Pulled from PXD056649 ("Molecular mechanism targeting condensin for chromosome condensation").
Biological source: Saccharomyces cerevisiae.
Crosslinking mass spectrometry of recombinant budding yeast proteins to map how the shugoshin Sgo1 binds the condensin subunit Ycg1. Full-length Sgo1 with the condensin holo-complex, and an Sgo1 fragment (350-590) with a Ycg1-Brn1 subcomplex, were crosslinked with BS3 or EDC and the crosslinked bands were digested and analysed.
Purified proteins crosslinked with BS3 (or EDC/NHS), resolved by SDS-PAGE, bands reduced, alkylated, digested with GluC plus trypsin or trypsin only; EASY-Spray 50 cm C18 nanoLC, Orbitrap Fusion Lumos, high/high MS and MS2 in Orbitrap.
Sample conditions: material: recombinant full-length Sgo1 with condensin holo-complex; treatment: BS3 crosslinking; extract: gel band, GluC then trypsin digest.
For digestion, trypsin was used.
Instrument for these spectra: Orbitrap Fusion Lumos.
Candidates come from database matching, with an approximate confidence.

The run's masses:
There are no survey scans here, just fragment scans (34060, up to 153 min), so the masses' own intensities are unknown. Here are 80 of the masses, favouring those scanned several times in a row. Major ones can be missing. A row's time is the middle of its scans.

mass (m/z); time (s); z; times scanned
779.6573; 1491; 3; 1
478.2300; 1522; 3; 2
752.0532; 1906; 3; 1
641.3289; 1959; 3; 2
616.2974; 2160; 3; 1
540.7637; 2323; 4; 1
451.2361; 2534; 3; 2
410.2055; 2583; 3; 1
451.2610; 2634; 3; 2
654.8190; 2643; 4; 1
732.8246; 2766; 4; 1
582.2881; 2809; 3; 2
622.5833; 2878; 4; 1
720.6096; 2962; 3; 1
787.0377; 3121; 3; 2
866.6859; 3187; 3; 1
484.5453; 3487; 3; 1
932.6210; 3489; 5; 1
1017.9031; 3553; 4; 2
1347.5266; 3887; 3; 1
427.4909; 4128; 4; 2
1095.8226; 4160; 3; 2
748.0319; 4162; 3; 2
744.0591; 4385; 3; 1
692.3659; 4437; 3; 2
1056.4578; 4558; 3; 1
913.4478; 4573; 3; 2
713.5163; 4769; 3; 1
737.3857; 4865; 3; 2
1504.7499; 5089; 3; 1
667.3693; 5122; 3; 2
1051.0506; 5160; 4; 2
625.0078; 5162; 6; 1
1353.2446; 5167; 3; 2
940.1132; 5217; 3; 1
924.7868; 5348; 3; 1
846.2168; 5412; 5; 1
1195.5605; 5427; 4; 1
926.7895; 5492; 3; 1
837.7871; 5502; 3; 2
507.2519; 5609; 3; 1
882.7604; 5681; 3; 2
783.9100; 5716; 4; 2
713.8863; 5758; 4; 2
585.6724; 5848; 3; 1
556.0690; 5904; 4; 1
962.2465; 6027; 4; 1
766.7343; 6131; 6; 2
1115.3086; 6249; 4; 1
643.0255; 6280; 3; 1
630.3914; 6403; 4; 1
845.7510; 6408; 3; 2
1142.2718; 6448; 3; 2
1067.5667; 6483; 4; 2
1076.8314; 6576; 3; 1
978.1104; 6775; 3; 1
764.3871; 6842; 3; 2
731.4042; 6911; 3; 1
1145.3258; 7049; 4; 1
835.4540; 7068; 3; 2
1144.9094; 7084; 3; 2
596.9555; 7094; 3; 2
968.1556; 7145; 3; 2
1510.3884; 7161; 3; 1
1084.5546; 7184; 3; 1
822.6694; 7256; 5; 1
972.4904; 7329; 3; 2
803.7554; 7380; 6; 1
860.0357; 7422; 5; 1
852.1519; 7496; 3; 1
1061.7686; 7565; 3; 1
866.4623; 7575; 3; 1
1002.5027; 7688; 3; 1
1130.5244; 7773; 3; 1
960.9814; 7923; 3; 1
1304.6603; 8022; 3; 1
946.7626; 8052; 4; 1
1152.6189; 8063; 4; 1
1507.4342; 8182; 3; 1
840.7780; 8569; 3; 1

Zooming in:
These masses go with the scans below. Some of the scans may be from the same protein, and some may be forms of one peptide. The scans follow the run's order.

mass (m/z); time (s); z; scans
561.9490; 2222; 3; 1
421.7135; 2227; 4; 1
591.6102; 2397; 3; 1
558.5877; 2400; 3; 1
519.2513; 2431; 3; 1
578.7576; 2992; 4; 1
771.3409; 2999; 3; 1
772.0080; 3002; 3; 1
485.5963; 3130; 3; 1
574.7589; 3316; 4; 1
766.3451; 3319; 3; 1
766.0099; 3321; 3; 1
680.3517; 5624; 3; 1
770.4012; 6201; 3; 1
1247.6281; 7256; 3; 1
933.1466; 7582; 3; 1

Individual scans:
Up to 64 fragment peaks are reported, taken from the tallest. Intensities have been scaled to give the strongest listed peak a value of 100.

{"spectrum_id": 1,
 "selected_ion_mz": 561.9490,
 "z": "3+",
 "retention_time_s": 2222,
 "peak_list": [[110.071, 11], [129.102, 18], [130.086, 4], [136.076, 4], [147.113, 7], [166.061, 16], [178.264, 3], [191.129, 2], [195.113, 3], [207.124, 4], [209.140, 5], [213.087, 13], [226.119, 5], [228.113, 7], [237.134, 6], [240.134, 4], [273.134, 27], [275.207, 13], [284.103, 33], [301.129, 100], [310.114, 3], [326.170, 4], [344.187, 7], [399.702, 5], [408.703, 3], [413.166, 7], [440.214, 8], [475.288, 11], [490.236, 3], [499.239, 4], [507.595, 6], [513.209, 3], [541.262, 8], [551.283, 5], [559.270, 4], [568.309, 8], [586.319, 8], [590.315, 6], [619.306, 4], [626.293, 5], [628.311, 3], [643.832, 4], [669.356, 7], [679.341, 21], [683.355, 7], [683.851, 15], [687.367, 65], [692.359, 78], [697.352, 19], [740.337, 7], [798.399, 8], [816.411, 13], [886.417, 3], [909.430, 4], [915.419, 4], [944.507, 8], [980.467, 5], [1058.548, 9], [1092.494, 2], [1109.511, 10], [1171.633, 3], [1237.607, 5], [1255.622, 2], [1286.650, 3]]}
Proposed peptides: {"YHPDINKEPDAEKK": "99%"}
Source protein: DnaJ homolog 1, mitochondrial (MDJ1, P35191)
Annotation: {"H immonium": 110.07, "y1-H2O+": 129.10, "y1-NH3+": 130.09, "Y immonium": 136.08, "y1+": 147.11, "PD internal": 213.09, "a2+": 273.13, "y2+": 275.21, "b2+": 301.13, "PDI internal": 326.17, "y6++": 344.19, "y7-H2O++": 399.70, "EPDA internal": 413.17, "PDIN internal": 440.21, "y4+": 475.29, "b8-H2O++": 490.24, "b8++": 499.24, "y13+++": 507.60, "b4+": 513.21, "PDAEK internal": 541.26, "PDINK internal": 568.31, "y10++": 586.32, "y5+": 590.32, "b5+": 626.29, "y11++": 643.83, "y6-H2O+": 669.36, "y12-H2O++": 683.36, "y12-NH3++": 683.85, "y6+": 687.37, "y12++": 692.36, "PDINKE internal": 697.35, "b6+": 740.34, "y7-H2O+": 798.40, "y7+": 816.41, "y8+": 944.51, "y9+": 1058.55, "y10+": 1171.63, "y11+": 1286.65}

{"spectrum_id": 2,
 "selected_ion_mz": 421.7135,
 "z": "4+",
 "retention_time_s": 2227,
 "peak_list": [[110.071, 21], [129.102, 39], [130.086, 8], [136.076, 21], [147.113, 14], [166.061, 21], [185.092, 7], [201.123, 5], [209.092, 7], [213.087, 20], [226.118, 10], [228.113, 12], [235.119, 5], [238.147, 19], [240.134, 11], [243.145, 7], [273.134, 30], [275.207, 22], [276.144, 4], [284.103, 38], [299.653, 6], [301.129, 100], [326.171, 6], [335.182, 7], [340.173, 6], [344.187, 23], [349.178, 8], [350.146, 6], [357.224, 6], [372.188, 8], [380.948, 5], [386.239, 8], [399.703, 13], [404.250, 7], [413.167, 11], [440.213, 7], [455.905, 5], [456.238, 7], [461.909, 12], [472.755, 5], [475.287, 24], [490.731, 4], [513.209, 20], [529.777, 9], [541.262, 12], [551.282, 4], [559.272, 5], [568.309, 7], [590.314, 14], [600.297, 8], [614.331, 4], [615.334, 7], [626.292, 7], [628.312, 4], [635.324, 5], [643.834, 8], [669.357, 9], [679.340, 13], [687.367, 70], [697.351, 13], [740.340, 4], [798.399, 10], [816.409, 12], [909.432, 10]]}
The same neutral mass as scan 1, at another charge and at about the same time. Shared peaks include scan 1's y1+, y2+, y4+, y5+, y6+, y6++, y7+ and y11++.
Proposed peptides: {"YHPDINKEPDAEKK": "99%"}
Source protein: DnaJ homolog 1, mitochondrial (MDJ1, P35191)
Annotation: {"H immonium": 110.07, "y1-H2O+": 129.10, "y1-NH3+": 130.09, "Y immonium": 136.08, "y1+": 147.11, "PD-CO internal": 185.09, "PD internal": 213.09, "HP internal": 235.12, "y4++": 238.15, "NK internal": 243.15, "a2+": 273.13, "y2+": 275.21, "b2+": 301.13, "PDI internal": 326.17, "y6-H2O++": 335.18, "y6++": 344.19, "HPD internal": 350.15, "NKE internal": 372.19, "y13++++": 380.95, "y3-H2O+": 386.24, "y7-H2O++": 399.70, "y3+": 404.25, "EPDA internal": 413.17, "PDIN internal": 440.21, "y12+++": 461.91, "y8++": 472.76, "y4+": 475.29, "b8-NH3++": 490.73, "b4+": 513.21, "y9++": 529.78, "PDAEK internal": 541.26, "PDINK internal": 568.31, "y5+": 590.31, "b5+": 626.29, "y11-NH3++": 635.32, "y11++": 643.83, "y6-H2O+": 669.36, "y6+": 687.37, "PDINKE internal": 697.35, "b6+": 740.34, "y7-H2O+": 798.40, "y7+": 816.41}

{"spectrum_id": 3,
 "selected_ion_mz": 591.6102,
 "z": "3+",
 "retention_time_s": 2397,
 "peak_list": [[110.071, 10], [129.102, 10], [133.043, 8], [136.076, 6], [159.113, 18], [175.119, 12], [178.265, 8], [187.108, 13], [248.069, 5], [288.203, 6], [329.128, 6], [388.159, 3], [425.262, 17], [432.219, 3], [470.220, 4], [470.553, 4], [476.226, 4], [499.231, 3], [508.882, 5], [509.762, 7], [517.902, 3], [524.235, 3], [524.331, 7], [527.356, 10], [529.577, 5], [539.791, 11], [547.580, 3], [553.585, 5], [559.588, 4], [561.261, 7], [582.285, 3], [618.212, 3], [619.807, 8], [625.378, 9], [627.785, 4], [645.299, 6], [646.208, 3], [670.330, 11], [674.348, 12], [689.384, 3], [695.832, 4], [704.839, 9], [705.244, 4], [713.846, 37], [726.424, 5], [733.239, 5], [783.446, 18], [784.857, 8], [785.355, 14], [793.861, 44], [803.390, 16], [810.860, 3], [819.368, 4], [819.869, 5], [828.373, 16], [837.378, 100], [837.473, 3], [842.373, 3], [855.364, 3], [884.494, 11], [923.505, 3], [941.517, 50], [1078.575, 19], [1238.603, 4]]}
Proposed peptides: {"VSC(cam)STC(cam)HGTGTTVHIR": "99%"}
Source protein: DnaJ homolog 1, mitochondrial (MDJ1, P35191)
Annotation: {"H immonium": 110.07, "C(cam) immonium": 133.04, "a2+": 159.11, "y1+": 175.12, "b2+": 187.11, "SC(cam) internal": 248.07, "y2+": 288.20, "b3-H2O+": 329.13, "y3+": 425.26, "y4+": 524.33, "y14+++": 529.58, "y10++": 539.79, "y11++": 619.81, "y5+": 625.38, "y12++": 670.33, "y13-H2O++": 704.84, "y13++": 713.85, "y6+": 726.42, "y7+": 783.45, "y14-H2O++": 784.86, "y14-NH3++": 785.36, "y14++": 793.86, "y15-H2O++": 828.37, "y15++": 837.38, "y8+": 884.49, "y9-H2O+": 923.51, "y9+": 941.52, "y10+": 1078.58, "y11+": 1238.60}

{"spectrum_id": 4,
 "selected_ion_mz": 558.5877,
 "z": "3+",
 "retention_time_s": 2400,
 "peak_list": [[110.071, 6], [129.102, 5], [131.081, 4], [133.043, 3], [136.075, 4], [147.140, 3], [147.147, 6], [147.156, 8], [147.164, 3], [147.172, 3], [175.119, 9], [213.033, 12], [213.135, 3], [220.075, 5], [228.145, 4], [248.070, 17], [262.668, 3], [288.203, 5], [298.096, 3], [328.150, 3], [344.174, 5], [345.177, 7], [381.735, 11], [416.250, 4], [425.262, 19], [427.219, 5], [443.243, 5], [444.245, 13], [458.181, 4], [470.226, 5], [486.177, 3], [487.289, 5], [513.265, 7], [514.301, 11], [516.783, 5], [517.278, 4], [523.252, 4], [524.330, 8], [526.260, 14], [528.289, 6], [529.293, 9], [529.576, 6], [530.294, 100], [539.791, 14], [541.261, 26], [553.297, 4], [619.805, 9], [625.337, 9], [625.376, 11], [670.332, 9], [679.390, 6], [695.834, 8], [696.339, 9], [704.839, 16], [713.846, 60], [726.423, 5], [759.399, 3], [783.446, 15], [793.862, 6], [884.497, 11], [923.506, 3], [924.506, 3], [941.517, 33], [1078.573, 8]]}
Against scan 3, the neutral mass is about 99.07 Da lighter. Shared peaks include scan 3's y9+, y10+, y10++, y11++, y12++, y13++, y14++ and y14+++.
Proposed peptides: {"SC(cam)STC(cam)HGTGTTVHIR": "99%"}
Source protein: DnaJ homolog 1, mitochondrial (MDJ1, P35191)
Annotation: {"H immonium": 110.07, "C(cam) immonium": 133.04, "y1+": 175.12, "y3++": 213.14, "a2+": 220.08, "b2+": 248.07, "y4++": 262.67, "y2+": 288.20, "C(cam)H internal": 298.10, "y3+": 425.26, "STC(cam)H internal": 486.18, "y4+": 524.33, "y14+++": 529.58, "y10++": 539.79, "y11++": 619.81, "y5+": 625.38, "y12++": 670.33, "y13-H2O++": 704.84, "y13++": 713.85, "y6+": 726.42, "y7+": 783.45, "y14++": 793.86, "y8+": 884.50, "y9-H2O+": 923.51, "y9-H2O+ iso1": 924.51, "y9+": 941.52, "y10+": 1078.57}

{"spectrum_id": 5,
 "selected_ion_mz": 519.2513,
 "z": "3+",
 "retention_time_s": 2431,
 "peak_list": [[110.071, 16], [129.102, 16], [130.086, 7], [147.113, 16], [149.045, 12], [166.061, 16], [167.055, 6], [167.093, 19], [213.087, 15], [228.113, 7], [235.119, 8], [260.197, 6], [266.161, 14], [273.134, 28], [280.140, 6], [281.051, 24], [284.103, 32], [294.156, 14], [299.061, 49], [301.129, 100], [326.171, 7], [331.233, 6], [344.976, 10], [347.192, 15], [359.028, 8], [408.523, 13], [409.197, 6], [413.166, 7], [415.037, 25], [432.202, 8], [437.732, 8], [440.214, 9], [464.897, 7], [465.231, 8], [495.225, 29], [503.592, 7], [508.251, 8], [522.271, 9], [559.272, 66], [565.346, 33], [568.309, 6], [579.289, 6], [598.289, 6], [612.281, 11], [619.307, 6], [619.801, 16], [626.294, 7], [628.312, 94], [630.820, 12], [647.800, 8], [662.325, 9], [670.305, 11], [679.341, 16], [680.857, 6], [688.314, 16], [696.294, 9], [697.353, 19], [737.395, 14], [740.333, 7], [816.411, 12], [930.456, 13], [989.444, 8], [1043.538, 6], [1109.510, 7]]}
Against scan 2, this peptide measures about 128.09 Da lighter. The peaks in common include scan 2's b2+, b5+, b6+ and y1+. Moved by the same mass, divided by the ion's charge: that scan's y4+ to 347.19 (y3+ here), y6+ to 559.27 (y5+ here), y6++ to 280.14 (y5++ here), y7+ to 688.31 (y6+ here).
Proposed peptides: {"YHPDINKEPDAEK": "99%"}
Source protein: DnaJ homolog 1, mitochondrial (MDJ1, P35191)
Annotation: {"H immonium": 110.07, "y1-H2O+": 129.10, "y1-NH3+": 130.09, "y1+": 147.11, "PD internal": 213.09, "HP internal": 235.12, "a2+": 273.13, "y5++": 280.14, "b2+": 301.13, "PDI internal": 326.17, "y3+": 347.19, "EPDA internal": 413.17, "PDIN internal": 440.21, "y12+++": 464.90, "y12+++ iso1": 465.23, "y9++": 522.27, "y5+": 559.27, "PDINK internal": 568.31, "y11-H2O++": 619.31, "y11-NH3++": 619.80, "b5+": 626.29, "y11++": 628.31, "y6-H2O+": 670.31, "y6+": 688.31, "PDINKE internal": 697.35, "b6+": 740.33, "y7+": 816.41, "y8+": 930.46, "y9+": 1043.54}

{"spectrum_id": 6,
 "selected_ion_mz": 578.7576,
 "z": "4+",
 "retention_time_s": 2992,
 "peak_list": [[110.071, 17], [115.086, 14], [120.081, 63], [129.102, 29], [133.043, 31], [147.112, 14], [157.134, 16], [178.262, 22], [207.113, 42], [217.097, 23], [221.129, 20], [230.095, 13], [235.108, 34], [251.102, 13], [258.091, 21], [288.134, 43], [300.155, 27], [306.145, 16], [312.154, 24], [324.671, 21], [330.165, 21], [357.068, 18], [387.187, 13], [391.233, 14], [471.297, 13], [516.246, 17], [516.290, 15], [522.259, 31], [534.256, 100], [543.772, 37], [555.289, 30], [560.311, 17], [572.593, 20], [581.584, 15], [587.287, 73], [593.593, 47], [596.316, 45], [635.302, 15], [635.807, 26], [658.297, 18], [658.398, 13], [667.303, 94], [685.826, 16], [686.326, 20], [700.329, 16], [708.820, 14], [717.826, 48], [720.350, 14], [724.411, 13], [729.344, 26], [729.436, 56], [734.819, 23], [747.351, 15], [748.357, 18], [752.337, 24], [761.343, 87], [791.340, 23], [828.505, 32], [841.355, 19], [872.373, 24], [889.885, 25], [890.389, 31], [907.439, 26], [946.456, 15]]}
Proposed peptides: {"FSALDPC(cam)STC(cam)SGTGM(ox)KPNTHK": "99%"}
Source protein: DnaJ homolog 1, mitochondrial (MDJ1, P35191)
Annotation: {"H immonium": 110.07, "F immonium": 120.08, "y1-H2O+": 129.10, "C(cam) immonium": 133.04, "y1+": 147.11, "a2+": 207.11, "b2-H2O+": 217.10, "PC(cam)-CO internal": 230.10, "b2+": 235.11, "PC(cam) internal": 258.09, "b3-H2O+": 288.13, "ALD internal": 300.16, "b3+": 306.15, "SALD internal": 387.19, "b5-H2O+": 516.25, "b5+": 534.26, "y10++": 543.77, "y11-CH4SO++": 555.29, "y11++": 587.29, "y16+++": 593.59, "y5+": 596.32, "y12-CH4SO++": 635.30, "y12-H2O++": 658.30, "y12++": 667.30, "y13-CH4SO++": 685.83, "y13-CH4SO++ iso1": 686.33, "y13-H2O++": 708.82, "y13++": 717.83, "y6+": 724.41, "y14-CH4SO++": 729.34, "y14-H2O++": 752.34, "y14++": 761.34, "b7+": 791.34, "y15++": 841.36, "y16++": 889.89, "y16++ iso1": 890.39}

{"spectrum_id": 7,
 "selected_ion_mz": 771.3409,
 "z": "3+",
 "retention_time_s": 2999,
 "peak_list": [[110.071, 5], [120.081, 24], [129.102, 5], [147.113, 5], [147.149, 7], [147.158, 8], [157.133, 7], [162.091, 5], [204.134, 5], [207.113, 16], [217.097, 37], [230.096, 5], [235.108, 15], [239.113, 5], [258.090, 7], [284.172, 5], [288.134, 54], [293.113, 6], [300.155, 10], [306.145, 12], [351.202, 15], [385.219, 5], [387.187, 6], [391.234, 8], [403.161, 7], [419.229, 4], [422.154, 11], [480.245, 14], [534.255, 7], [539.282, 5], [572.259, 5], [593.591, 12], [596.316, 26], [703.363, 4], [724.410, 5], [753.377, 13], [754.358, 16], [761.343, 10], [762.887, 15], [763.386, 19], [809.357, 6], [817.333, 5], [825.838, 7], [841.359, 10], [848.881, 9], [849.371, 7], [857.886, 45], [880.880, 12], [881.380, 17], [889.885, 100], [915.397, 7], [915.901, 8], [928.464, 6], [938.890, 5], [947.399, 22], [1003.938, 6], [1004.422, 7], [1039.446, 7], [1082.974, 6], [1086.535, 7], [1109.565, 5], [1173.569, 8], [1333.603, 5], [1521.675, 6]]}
The same neutral mass as scan 6, in a different charge state and at about the same time. The peaks in common include that scan's b3+, b5+, y1+, y5+, y6+, y14++, y15++ and y16++.
Proposed peptides: {"FSALDPC(cam)STC(cam)SGTGM(ox)KPNTHK": "99%"}
Source protein: DnaJ homolog 1, mitochondrial (MDJ1, P35191)
Annotation: {"H immonium": 110.07, "F immonium": 120.08, "y1-H2O+": 129.10, "y1+": 147.11, "a2+": 207.11, "b2-H2O+": 217.10, "PC(cam)-CO internal": 230.10, "b2+": 235.11, "TH internal": 239.11, "PC(cam) internal": 258.09, "y2+": 284.17, "b3-H2O+": 288.13, "ALD internal": 300.16, "b3+": 306.15, "y3+": 385.22, "SALD internal": 387.19, "a4+": 391.23, "b4+": 419.23, "b5+": 534.26, "y5+": 596.32, "y6+": 724.41, "y14++": 761.34, "y15-CH4SO++": 809.36, "y15++": 841.36, "y16-CH4SO++": 857.89, "y16-H2O++": 880.88, "y16-NH3++": 881.38, "y16++": 889.89, "y17-CH4SO++": 915.40, "y17-CH4SO++ iso1": 915.90, "y8+": 928.46, "y17-NH3++": 938.89, "y17++": 947.40, "y18++": 1003.94, "y20++": 1082.97, "y10+": 1086.54, "y11-CH4SO+": 1109.57, "y11+": 1173.57, "y12+": 1333.60, "y14+": 1521.68}

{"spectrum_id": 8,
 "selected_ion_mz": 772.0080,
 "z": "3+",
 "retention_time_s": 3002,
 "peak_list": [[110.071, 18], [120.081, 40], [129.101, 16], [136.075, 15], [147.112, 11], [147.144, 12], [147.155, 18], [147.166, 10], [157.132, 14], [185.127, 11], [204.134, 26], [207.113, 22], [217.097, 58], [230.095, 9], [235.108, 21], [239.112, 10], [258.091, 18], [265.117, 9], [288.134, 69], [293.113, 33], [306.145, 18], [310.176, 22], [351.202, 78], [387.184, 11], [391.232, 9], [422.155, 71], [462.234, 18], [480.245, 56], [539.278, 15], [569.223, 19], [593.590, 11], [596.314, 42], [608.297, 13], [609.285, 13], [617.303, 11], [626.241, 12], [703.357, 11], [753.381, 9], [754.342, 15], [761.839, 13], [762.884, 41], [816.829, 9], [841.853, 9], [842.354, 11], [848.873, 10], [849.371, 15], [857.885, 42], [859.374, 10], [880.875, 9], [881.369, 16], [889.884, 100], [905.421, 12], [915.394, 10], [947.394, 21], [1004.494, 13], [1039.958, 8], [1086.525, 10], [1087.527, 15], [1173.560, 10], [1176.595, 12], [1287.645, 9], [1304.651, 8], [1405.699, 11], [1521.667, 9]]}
Proposed peptides: {"FSALDPC(cam)STC(cam)SGTGM(ox)KPNTHK at M+2": "90%"}
Source protein: DnaJ homolog 1, mitochondrial (MDJ1, P35191)
Annotation: {"H immonium": 110.07, "F immonium": 120.08, "y1-H2O+": 129.10, "y1+": 147.11, "a2+": 207.11, "b2-H2O+": 217.10, "b2+": 235.11, "b3-H2O+": 288.13, "b3+": 306.15, "SALD internal": 387.18, "y5+": 596.31, "y16-CH4SO++": 857.89, "y16-H2O++": 880.88, "y16-NH3++": 881.37, "y16++": 889.88, "y17-CH4SO++": 915.39, "y17++": 947.39, "y10+": 1086.53, "y10+ iso1": 1087.53, "y11+": 1173.56, "y14+": 1521.67}

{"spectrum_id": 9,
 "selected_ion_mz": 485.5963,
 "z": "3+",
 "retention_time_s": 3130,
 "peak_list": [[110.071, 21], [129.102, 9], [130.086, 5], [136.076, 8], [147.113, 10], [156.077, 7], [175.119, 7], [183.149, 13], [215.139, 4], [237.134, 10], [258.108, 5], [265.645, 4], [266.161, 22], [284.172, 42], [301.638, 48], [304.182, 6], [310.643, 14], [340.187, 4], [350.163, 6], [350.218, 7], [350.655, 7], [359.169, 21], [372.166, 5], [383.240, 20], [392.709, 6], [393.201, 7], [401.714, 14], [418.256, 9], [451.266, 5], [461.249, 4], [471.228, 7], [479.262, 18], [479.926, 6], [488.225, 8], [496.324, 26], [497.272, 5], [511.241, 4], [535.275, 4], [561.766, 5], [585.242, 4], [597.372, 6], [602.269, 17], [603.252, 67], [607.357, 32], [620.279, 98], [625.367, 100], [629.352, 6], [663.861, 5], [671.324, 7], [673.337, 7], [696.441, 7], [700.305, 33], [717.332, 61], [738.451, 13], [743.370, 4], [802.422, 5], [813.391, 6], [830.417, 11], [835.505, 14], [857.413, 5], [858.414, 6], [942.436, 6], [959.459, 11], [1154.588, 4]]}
Proposed peptides: {"QYRGDPIEIVHK": "99%"}
Source protein: DnaJ homolog 1, mitochondrial (MDJ1, P35191)
Annotation: {"H immonium": 110.07, "y1-H2O+": 129.10, "y1-NH3+": 130.09, "Y immonium": 136.08, "y1+": 147.11, "VH internal": 237.13, "y2-H2O+": 266.16, "y2+": 284.17, "b5-H2O++": 301.64, "y5-H2O++": 304.18, "b5++": 310.64, "PIE internal": 340.19, "b6-H2O++": 350.16, "IVH internal": 350.22, "b6-NH3++": 350.66, "b6++": 359.17, "y3+": 383.24, "y7++": 418.26, "b8-H2O++": 471.23, "EIVH internal": 479.26, "p-NH3+++": 479.93, "b4-NH3+": 488.23, "y4+": 496.32, "b5-H2O+": 602.27, "b5-NH3+": 603.25, "y5-H2O+": 607.36, "b5+": 620.28, "y5+": 625.37, "y11++": 663.86, "b6-NH3+": 700.31, "b6+": 717.33, "y6+": 738.45, "a7+": 802.42, "b7-NH3+": 813.39, "b7+": 830.42, "y7+": 835.51, "b8-NH3+": 942.44, "b8+": 959.46, "b10-NH3+": 1154.59}

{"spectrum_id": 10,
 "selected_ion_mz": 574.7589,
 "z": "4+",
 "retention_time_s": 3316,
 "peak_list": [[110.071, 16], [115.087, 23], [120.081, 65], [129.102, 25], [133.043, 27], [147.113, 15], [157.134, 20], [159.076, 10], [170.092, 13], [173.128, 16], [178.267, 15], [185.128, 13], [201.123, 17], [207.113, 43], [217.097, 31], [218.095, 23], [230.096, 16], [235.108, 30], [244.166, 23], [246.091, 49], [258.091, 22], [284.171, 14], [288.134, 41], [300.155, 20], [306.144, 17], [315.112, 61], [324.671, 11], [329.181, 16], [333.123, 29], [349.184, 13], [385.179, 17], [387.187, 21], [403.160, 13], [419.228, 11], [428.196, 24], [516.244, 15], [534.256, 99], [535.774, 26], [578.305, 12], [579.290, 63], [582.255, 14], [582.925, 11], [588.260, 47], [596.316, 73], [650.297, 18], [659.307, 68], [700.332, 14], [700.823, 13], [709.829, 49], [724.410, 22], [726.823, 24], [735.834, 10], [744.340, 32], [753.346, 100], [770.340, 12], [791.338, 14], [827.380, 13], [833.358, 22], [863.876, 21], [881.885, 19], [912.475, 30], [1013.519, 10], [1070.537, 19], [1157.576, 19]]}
Compared with scan 7, the neutral mass is about 15.99 Da lighter. Shared peaks include scan 7's b2+, b3+, b4+, b5+, y1+, y2+, y5+ and y6+. Shifted by that mass, divided by the ion's charge: scan 7's y8+ to 912.48, y10+ to 1070.54, y11+ to 1157.58, y14++ to 753.35, y15++ to 833.36.
Proposed peptides: {"FSALDPC(cam)STC(cam)SGTGMKPNTHK": "99%"}
Source protein: DnaJ homolog 1, mitochondrial (MDJ1, P35191)
Annotation: {"H immonium": 110.07, "F immonium": 120.08, "y1-H2O+": 129.10, "C(cam) immonium": 133.04, "y1+": 147.11, "AL-CO internal": 157.13, "SA internal": 159.08, "AL internal": 185.13, "a2+": 207.11, "b2-H2O+": 217.10, "PC(cam)-CO internal": 230.10, "b2+": 235.11, "PC(cam) internal": 258.09, "y2+": 284.17, "b3-H2O+": 288.13, "ALD internal": 300.16, "b3+": 306.14, "SALD internal": 387.19, "b4+": 419.23, "b5-H2O+": 516.24, "b5+": 534.26, "y10++": 535.77, "y5-H2O+": 578.31, "y11++": 579.29, "y16+++": 588.26, "y5+": 596.32, "y12-H2O++": 650.30, "y12++": 659.31, "y13-H2O++": 700.82, "y13++": 709.83, "y6+": 724.41, "y14-H2O++": 744.34, "y14++": 753.35, "b7+": 791.34, "y15++": 833.36, "y16++": 881.89, "y8+": 912.48, "y9+": 1013.52, "y10+": 1070.54, "y11+": 1157.58}

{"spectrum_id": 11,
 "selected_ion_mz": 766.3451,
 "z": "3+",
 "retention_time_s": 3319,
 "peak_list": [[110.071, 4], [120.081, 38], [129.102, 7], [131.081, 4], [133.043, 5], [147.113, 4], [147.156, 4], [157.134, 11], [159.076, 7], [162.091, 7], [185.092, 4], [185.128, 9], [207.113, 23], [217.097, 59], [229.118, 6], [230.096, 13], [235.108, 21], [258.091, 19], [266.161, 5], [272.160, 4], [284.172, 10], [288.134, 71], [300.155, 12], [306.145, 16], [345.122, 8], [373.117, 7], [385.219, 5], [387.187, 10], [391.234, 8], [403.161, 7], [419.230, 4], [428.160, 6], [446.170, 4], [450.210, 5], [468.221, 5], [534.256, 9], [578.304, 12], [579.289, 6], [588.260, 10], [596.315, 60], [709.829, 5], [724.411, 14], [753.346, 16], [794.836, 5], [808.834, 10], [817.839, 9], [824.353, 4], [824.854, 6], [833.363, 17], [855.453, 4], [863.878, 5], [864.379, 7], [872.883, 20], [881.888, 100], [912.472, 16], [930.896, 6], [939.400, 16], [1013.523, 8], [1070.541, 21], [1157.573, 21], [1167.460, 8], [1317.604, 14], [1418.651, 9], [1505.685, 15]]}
Proposed peptides: {"FSALDPC(cam)STC(cam)SGTGMKPNTHK at M+1": "99%"}
Source protein: DnaJ homolog 1, mitochondrial (MDJ1, P35191)
Annotation: {"H immonium": 110.07, "F immonium": 120.08, "y1-H2O+": 129.10, "SA-CO internal": 131.08, "C(cam) immonium": 133.04, "y1+": 147.11, "AL-CO internal": 157.13, "SA internal": 159.08, "AL internal": 185.13, "a2+": 207.11, "b2-H2O+": 217.10, "LD internal": 229.12, "PC(cam)-CO internal": 230.10, "b2+": 235.11, "PC(cam) internal": 258.09, "y2-H2O+": 266.16, "SAL internal": 272.16, "y2+": 284.17, "b3-H2O+": 288.13, "ALD internal": 300.16, "b3+": 306.15, "PC(cam)S internal": 345.12, "DPC(cam) internal": 373.12, "y3+": 385.22, "SALD internal": 387.19, "a4+": 391.23, "b4+": 419.23, "PC(cam)ST internal": 446.17, "PNTH internal": 450.21, "b5+": 534.26, "y5-H2O+": 578.30, "y11++": 579.29, "y5+": 596.32, "y13++": 709.83, "y6+": 724.41, "y14++": 753.35, "y15-H2O++": 824.35, "y15-NH3++": 824.85, "y15++": 833.36, "y7+": 855.45, "y16-H2O++": 872.88, "y16++": 881.89, "y8+": 912.47, "y17-NH3++": 930.90, "y17++": 939.40, "y9+": 1013.52, "y10+": 1070.54, "y11+": 1157.57, "y12+": 1317.60, "y13+": 1418.65, "y14+": 1505.69}

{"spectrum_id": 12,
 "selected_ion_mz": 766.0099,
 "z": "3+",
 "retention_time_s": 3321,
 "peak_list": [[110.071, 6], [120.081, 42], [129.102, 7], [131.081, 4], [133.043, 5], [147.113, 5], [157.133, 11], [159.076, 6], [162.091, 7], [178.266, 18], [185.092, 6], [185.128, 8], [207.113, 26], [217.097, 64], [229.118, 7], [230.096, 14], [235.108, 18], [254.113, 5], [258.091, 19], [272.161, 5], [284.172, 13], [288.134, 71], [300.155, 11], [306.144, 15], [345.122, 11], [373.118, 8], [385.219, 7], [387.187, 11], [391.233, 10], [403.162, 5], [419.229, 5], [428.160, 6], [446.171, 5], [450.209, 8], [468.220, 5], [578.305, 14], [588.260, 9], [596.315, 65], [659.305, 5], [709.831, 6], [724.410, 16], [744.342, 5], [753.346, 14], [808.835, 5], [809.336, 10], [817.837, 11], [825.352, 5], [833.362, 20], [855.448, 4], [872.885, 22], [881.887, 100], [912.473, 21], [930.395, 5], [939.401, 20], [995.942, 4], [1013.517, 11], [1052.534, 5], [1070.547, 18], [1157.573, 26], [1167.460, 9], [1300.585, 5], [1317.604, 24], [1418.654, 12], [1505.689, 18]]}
The same neutral mass as scan 10, at another charge and at about the same time. The peaks in common include that scan's y9+, y10+, y11+, y12++, y13++, y14++, y15++ and y16++.
Proposed peptides: {"FSALDPC(cam)STC(cam)SGTGMKPNTHK": "99%"}
Source protein: DnaJ homolog 1, mitochondrial (MDJ1, P35191)
Annotation: {"H immonium": 110.07, "F immonium": 120.08, "y1-H2O+": 129.10, "SA-CO internal": 131.08, "C(cam) immonium": 133.04, "y1+": 147.11, "AL-CO internal": 157.13, "SA internal": 159.08, "AL internal": 185.13, "a2+": 207.11, "b2-H2O+": 217.10, "LD internal": 229.12, "PC(cam)-CO internal": 230.10, "b2+": 235.11, "PC(cam) internal": 258.09, "SAL internal": 272.16, "y2+": 284.17, "b3-H2O+": 288.13, "ALD internal": 300.16, "b3+": 306.14, "PC(cam)S internal": 345.12, "DPC(cam) internal": 373.12, "y3+": 385.22, "SALD internal": 387.19, "a4+": 391.23, "b4+": 419.23, "PC(cam)ST internal": 446.17, "PNTH internal": 450.21, "y5-H2O+": 578.31, "y5+": 596.32, "y12++": 659.31, "y13++": 709.83, "y6+": 724.41, "y14-H2O++": 744.34, "y14++": 753.35, "y15++": 833.36, "y7+": 855.45, "y16-H2O++": 872.89, "y16++": 881.89, "y8+": 912.47, "y17-H2O++": 930.40, "y17++": 939.40, "y18++": 995.94, "y9+": 1013.52, "y10-H2O+": 1052.53, "y10+": 1070.55, "y11+": 1157.57, "y12-NH3+": 1300.59, "y12+": 1317.60, "y13+": 1418.65, "y14+": 1505.69}

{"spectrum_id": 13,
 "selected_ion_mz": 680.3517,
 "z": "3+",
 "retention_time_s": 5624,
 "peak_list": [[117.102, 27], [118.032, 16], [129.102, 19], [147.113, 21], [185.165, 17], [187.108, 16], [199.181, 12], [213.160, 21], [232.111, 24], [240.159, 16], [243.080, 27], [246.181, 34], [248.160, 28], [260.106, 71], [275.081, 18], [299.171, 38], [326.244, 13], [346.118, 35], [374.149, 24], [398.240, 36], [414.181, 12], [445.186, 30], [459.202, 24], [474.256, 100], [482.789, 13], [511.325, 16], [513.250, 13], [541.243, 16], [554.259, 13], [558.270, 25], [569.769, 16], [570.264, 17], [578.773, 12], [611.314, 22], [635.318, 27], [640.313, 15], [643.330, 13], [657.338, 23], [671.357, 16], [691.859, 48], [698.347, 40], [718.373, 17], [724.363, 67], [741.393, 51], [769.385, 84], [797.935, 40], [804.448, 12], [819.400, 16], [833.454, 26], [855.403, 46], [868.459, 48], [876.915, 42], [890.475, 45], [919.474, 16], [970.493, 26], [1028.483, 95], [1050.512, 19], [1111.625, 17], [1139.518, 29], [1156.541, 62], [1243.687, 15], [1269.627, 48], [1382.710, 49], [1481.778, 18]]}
Proposed peptides: {"VC(cam)NALVLLQC(cam)VASHPETK": "99%"}
Source protein: Protein CAF40 (CAF40, P53829)
Annotation: {"y1-H2O+": 129.10, "y1+": 147.11, "LV-CO internal": 185.17, "LV internal": 213.16, "a2+": 232.11, "y2+": 248.16, "b2+": 260.11, "C(cam)N internal": 275.08, "NAL internal": 299.17, "LVL internal": 326.24, "C(cam)NA internal": 346.12, "b3+": 374.15, "NALV internal": 398.24, "b4+": 445.19, "C(cam)NAL internal": 459.20, "y4+": 474.26, "b5-NH3+": 541.24, "b5+": 558.27, "y10-H2O++": 569.77, "y10-NH3++": 570.26, "y10++": 578.77, "y5+": 611.31, "y11++": 635.32, "b6-NH3+": 640.31, "b6+": 657.34, "y12++": 691.86, "y6+": 698.35, "y13++": 741.39, "y7+": 769.39, "y14++": 797.94, "y15++": 833.45, "y8+": 868.46, "y16++": 890.48, "y17++": 970.49, "y9+": 1028.48, "y10-NH3+": 1139.52, "y10+": 1156.54, "y11+": 1269.63, "y12+": 1382.71, "y13+": 1481.78}

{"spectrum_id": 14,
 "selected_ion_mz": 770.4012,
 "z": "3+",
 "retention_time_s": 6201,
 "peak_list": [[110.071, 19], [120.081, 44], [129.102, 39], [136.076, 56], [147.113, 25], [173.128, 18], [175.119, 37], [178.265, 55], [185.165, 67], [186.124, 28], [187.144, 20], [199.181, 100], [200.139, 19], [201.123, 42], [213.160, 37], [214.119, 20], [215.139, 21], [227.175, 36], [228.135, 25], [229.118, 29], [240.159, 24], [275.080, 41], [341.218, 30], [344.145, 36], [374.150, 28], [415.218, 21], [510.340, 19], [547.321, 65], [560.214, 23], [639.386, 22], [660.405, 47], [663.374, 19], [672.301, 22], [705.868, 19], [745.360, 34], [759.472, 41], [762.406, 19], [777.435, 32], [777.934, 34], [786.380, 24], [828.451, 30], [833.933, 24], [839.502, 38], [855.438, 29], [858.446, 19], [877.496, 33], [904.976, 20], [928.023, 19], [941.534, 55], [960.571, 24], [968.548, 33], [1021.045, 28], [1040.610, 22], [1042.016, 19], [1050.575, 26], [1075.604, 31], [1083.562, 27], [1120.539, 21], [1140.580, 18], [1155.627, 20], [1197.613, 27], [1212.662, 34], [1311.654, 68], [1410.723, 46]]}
Proposed peptides: {"LINC(cam)VADIVNNDESIEHLLK": "99%"}
Source protein: Glycogen phosphorylase (GPH1, P06738)
Annotation: {"H immonium": 110.07, "y1-H2O+": 129.10, "y1+": 147.11, "y3++": 187.14, "a2+": 199.18, "b2+": 227.18, "b3+": 341.22, "NC(cam)V internal": 374.15, "y4+": 510.34, "y5+": 639.39, "y12++": 705.87, "y13++": 762.41, "b7+": 786.38, "y7+": 839.50, "y15++": 855.44, "y16++": 904.98, "y8+": 968.55, "y18++": 1042.02, "y9+": 1083.56, "y10+": 1197.61, "y11+": 1311.65, "y12+": 1410.72}

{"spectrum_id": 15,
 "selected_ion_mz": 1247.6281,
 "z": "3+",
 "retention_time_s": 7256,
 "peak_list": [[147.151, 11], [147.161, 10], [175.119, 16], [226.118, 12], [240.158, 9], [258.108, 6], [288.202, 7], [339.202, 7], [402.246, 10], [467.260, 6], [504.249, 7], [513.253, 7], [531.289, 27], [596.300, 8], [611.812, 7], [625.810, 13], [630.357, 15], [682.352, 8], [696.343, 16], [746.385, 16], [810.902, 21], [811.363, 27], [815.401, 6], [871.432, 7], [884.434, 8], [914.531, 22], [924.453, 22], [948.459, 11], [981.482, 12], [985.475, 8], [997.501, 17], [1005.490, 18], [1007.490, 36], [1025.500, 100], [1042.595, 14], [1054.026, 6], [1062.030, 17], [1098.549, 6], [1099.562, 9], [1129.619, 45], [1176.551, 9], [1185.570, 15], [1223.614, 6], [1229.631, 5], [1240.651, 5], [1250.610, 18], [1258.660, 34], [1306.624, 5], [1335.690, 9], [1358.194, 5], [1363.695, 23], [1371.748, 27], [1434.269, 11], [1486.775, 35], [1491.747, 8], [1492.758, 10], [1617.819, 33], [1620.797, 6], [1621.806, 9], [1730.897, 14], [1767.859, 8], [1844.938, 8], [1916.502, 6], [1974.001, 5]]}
Proposed peptides: {"MNM(ox)LIVGRVVAGVGGSGLQTLC(cam)FVIGC(cam)TMVGERSR": "30%", "QVEFKVVDVEPEEYAVVAQDTIIHWEGEPINR at M+2": "20%"}
More than one sequence is compatible with the scan.
Annotation (top candidate): {"y1+": 175.12, "y15-NH3++": 884.43, "y17++": 1007.49, "b10+": 1129.62, "b24-H2O++": 1229.63, "b12-NH3+": 1240.65, "y25++": 1306.62, "y15-NH3+": 1767.86}

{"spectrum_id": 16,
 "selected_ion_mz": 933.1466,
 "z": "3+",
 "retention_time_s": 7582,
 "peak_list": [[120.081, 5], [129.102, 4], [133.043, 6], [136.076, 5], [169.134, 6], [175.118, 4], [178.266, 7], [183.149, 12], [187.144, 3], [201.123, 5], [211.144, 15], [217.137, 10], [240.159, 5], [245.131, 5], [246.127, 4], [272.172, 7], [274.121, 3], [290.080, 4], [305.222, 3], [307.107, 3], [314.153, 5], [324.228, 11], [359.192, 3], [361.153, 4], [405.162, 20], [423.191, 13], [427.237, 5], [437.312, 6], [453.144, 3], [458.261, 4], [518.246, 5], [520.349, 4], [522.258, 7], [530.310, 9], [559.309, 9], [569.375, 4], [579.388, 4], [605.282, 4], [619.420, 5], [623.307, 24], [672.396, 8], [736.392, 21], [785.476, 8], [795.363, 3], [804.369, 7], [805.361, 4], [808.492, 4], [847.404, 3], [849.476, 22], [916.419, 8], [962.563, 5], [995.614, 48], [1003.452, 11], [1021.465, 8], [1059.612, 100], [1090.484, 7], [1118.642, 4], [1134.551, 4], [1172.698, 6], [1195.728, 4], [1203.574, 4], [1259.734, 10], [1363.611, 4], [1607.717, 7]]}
Proposed peptides: no reliable match

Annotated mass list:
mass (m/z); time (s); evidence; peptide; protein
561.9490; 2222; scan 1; YHPDINKEPDAEKK; MDJ1
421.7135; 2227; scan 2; YHPDINKEPDAEKK; MDJ1
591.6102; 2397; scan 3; VSC(cam)STC(cam)HGTGTTVHIR; MDJ1
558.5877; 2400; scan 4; SC(cam)STC(cam)HGTGTTVHIR; MDJ1
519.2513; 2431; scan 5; YHPDINKEPDAEK; MDJ1
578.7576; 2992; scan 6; FSALDPC(cam)STC(cam)SGTGM(ox)KPNTHK; MDJ1
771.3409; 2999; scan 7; FSALDPC(cam)STC(cam)SGTGM(ox)KPNTHK; MDJ1
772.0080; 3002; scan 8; FSALDPC(cam)STC(cam)SGTGM(ox)KPNTHK at M+2; MDJ1
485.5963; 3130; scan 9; QYRGDPIEIVHK; MDJ1
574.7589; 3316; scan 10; FSALDPC(cam)STC(cam)SGTGMKPNTHK; MDJ1
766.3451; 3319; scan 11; FSALDPC(cam)STC(cam)SGTGMKPNTHK at M+1; MDJ1
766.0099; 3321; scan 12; FSALDPC(cam)STC(cam)SGTGMKPNTHK; MDJ1
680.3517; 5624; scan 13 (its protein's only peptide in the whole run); VC(cam)NALVLLQC(cam)VASHPETK; CAF40 (rests on one peptide)
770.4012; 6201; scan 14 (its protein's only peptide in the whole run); LINC(cam)VADIVNNDESIEHLLK; GPH1 (rests on one peptide)
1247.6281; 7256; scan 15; MNM(ox)LIVGRVVAGVGGSGLQTLC(cam)FVIGC(cam)TMVGERSR (only a guess); -
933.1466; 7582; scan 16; unlabelled; -

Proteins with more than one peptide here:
- Scans 1, 2, 3, 4, 5, 6, 7, 8, 9, 10, 11 and 12: 6 peptides of DnaJ homolog 1, mitochondrial (MDJ1, P35191). These scans cover residues 88-101, 196-207 and 224-260 of its 511 residues.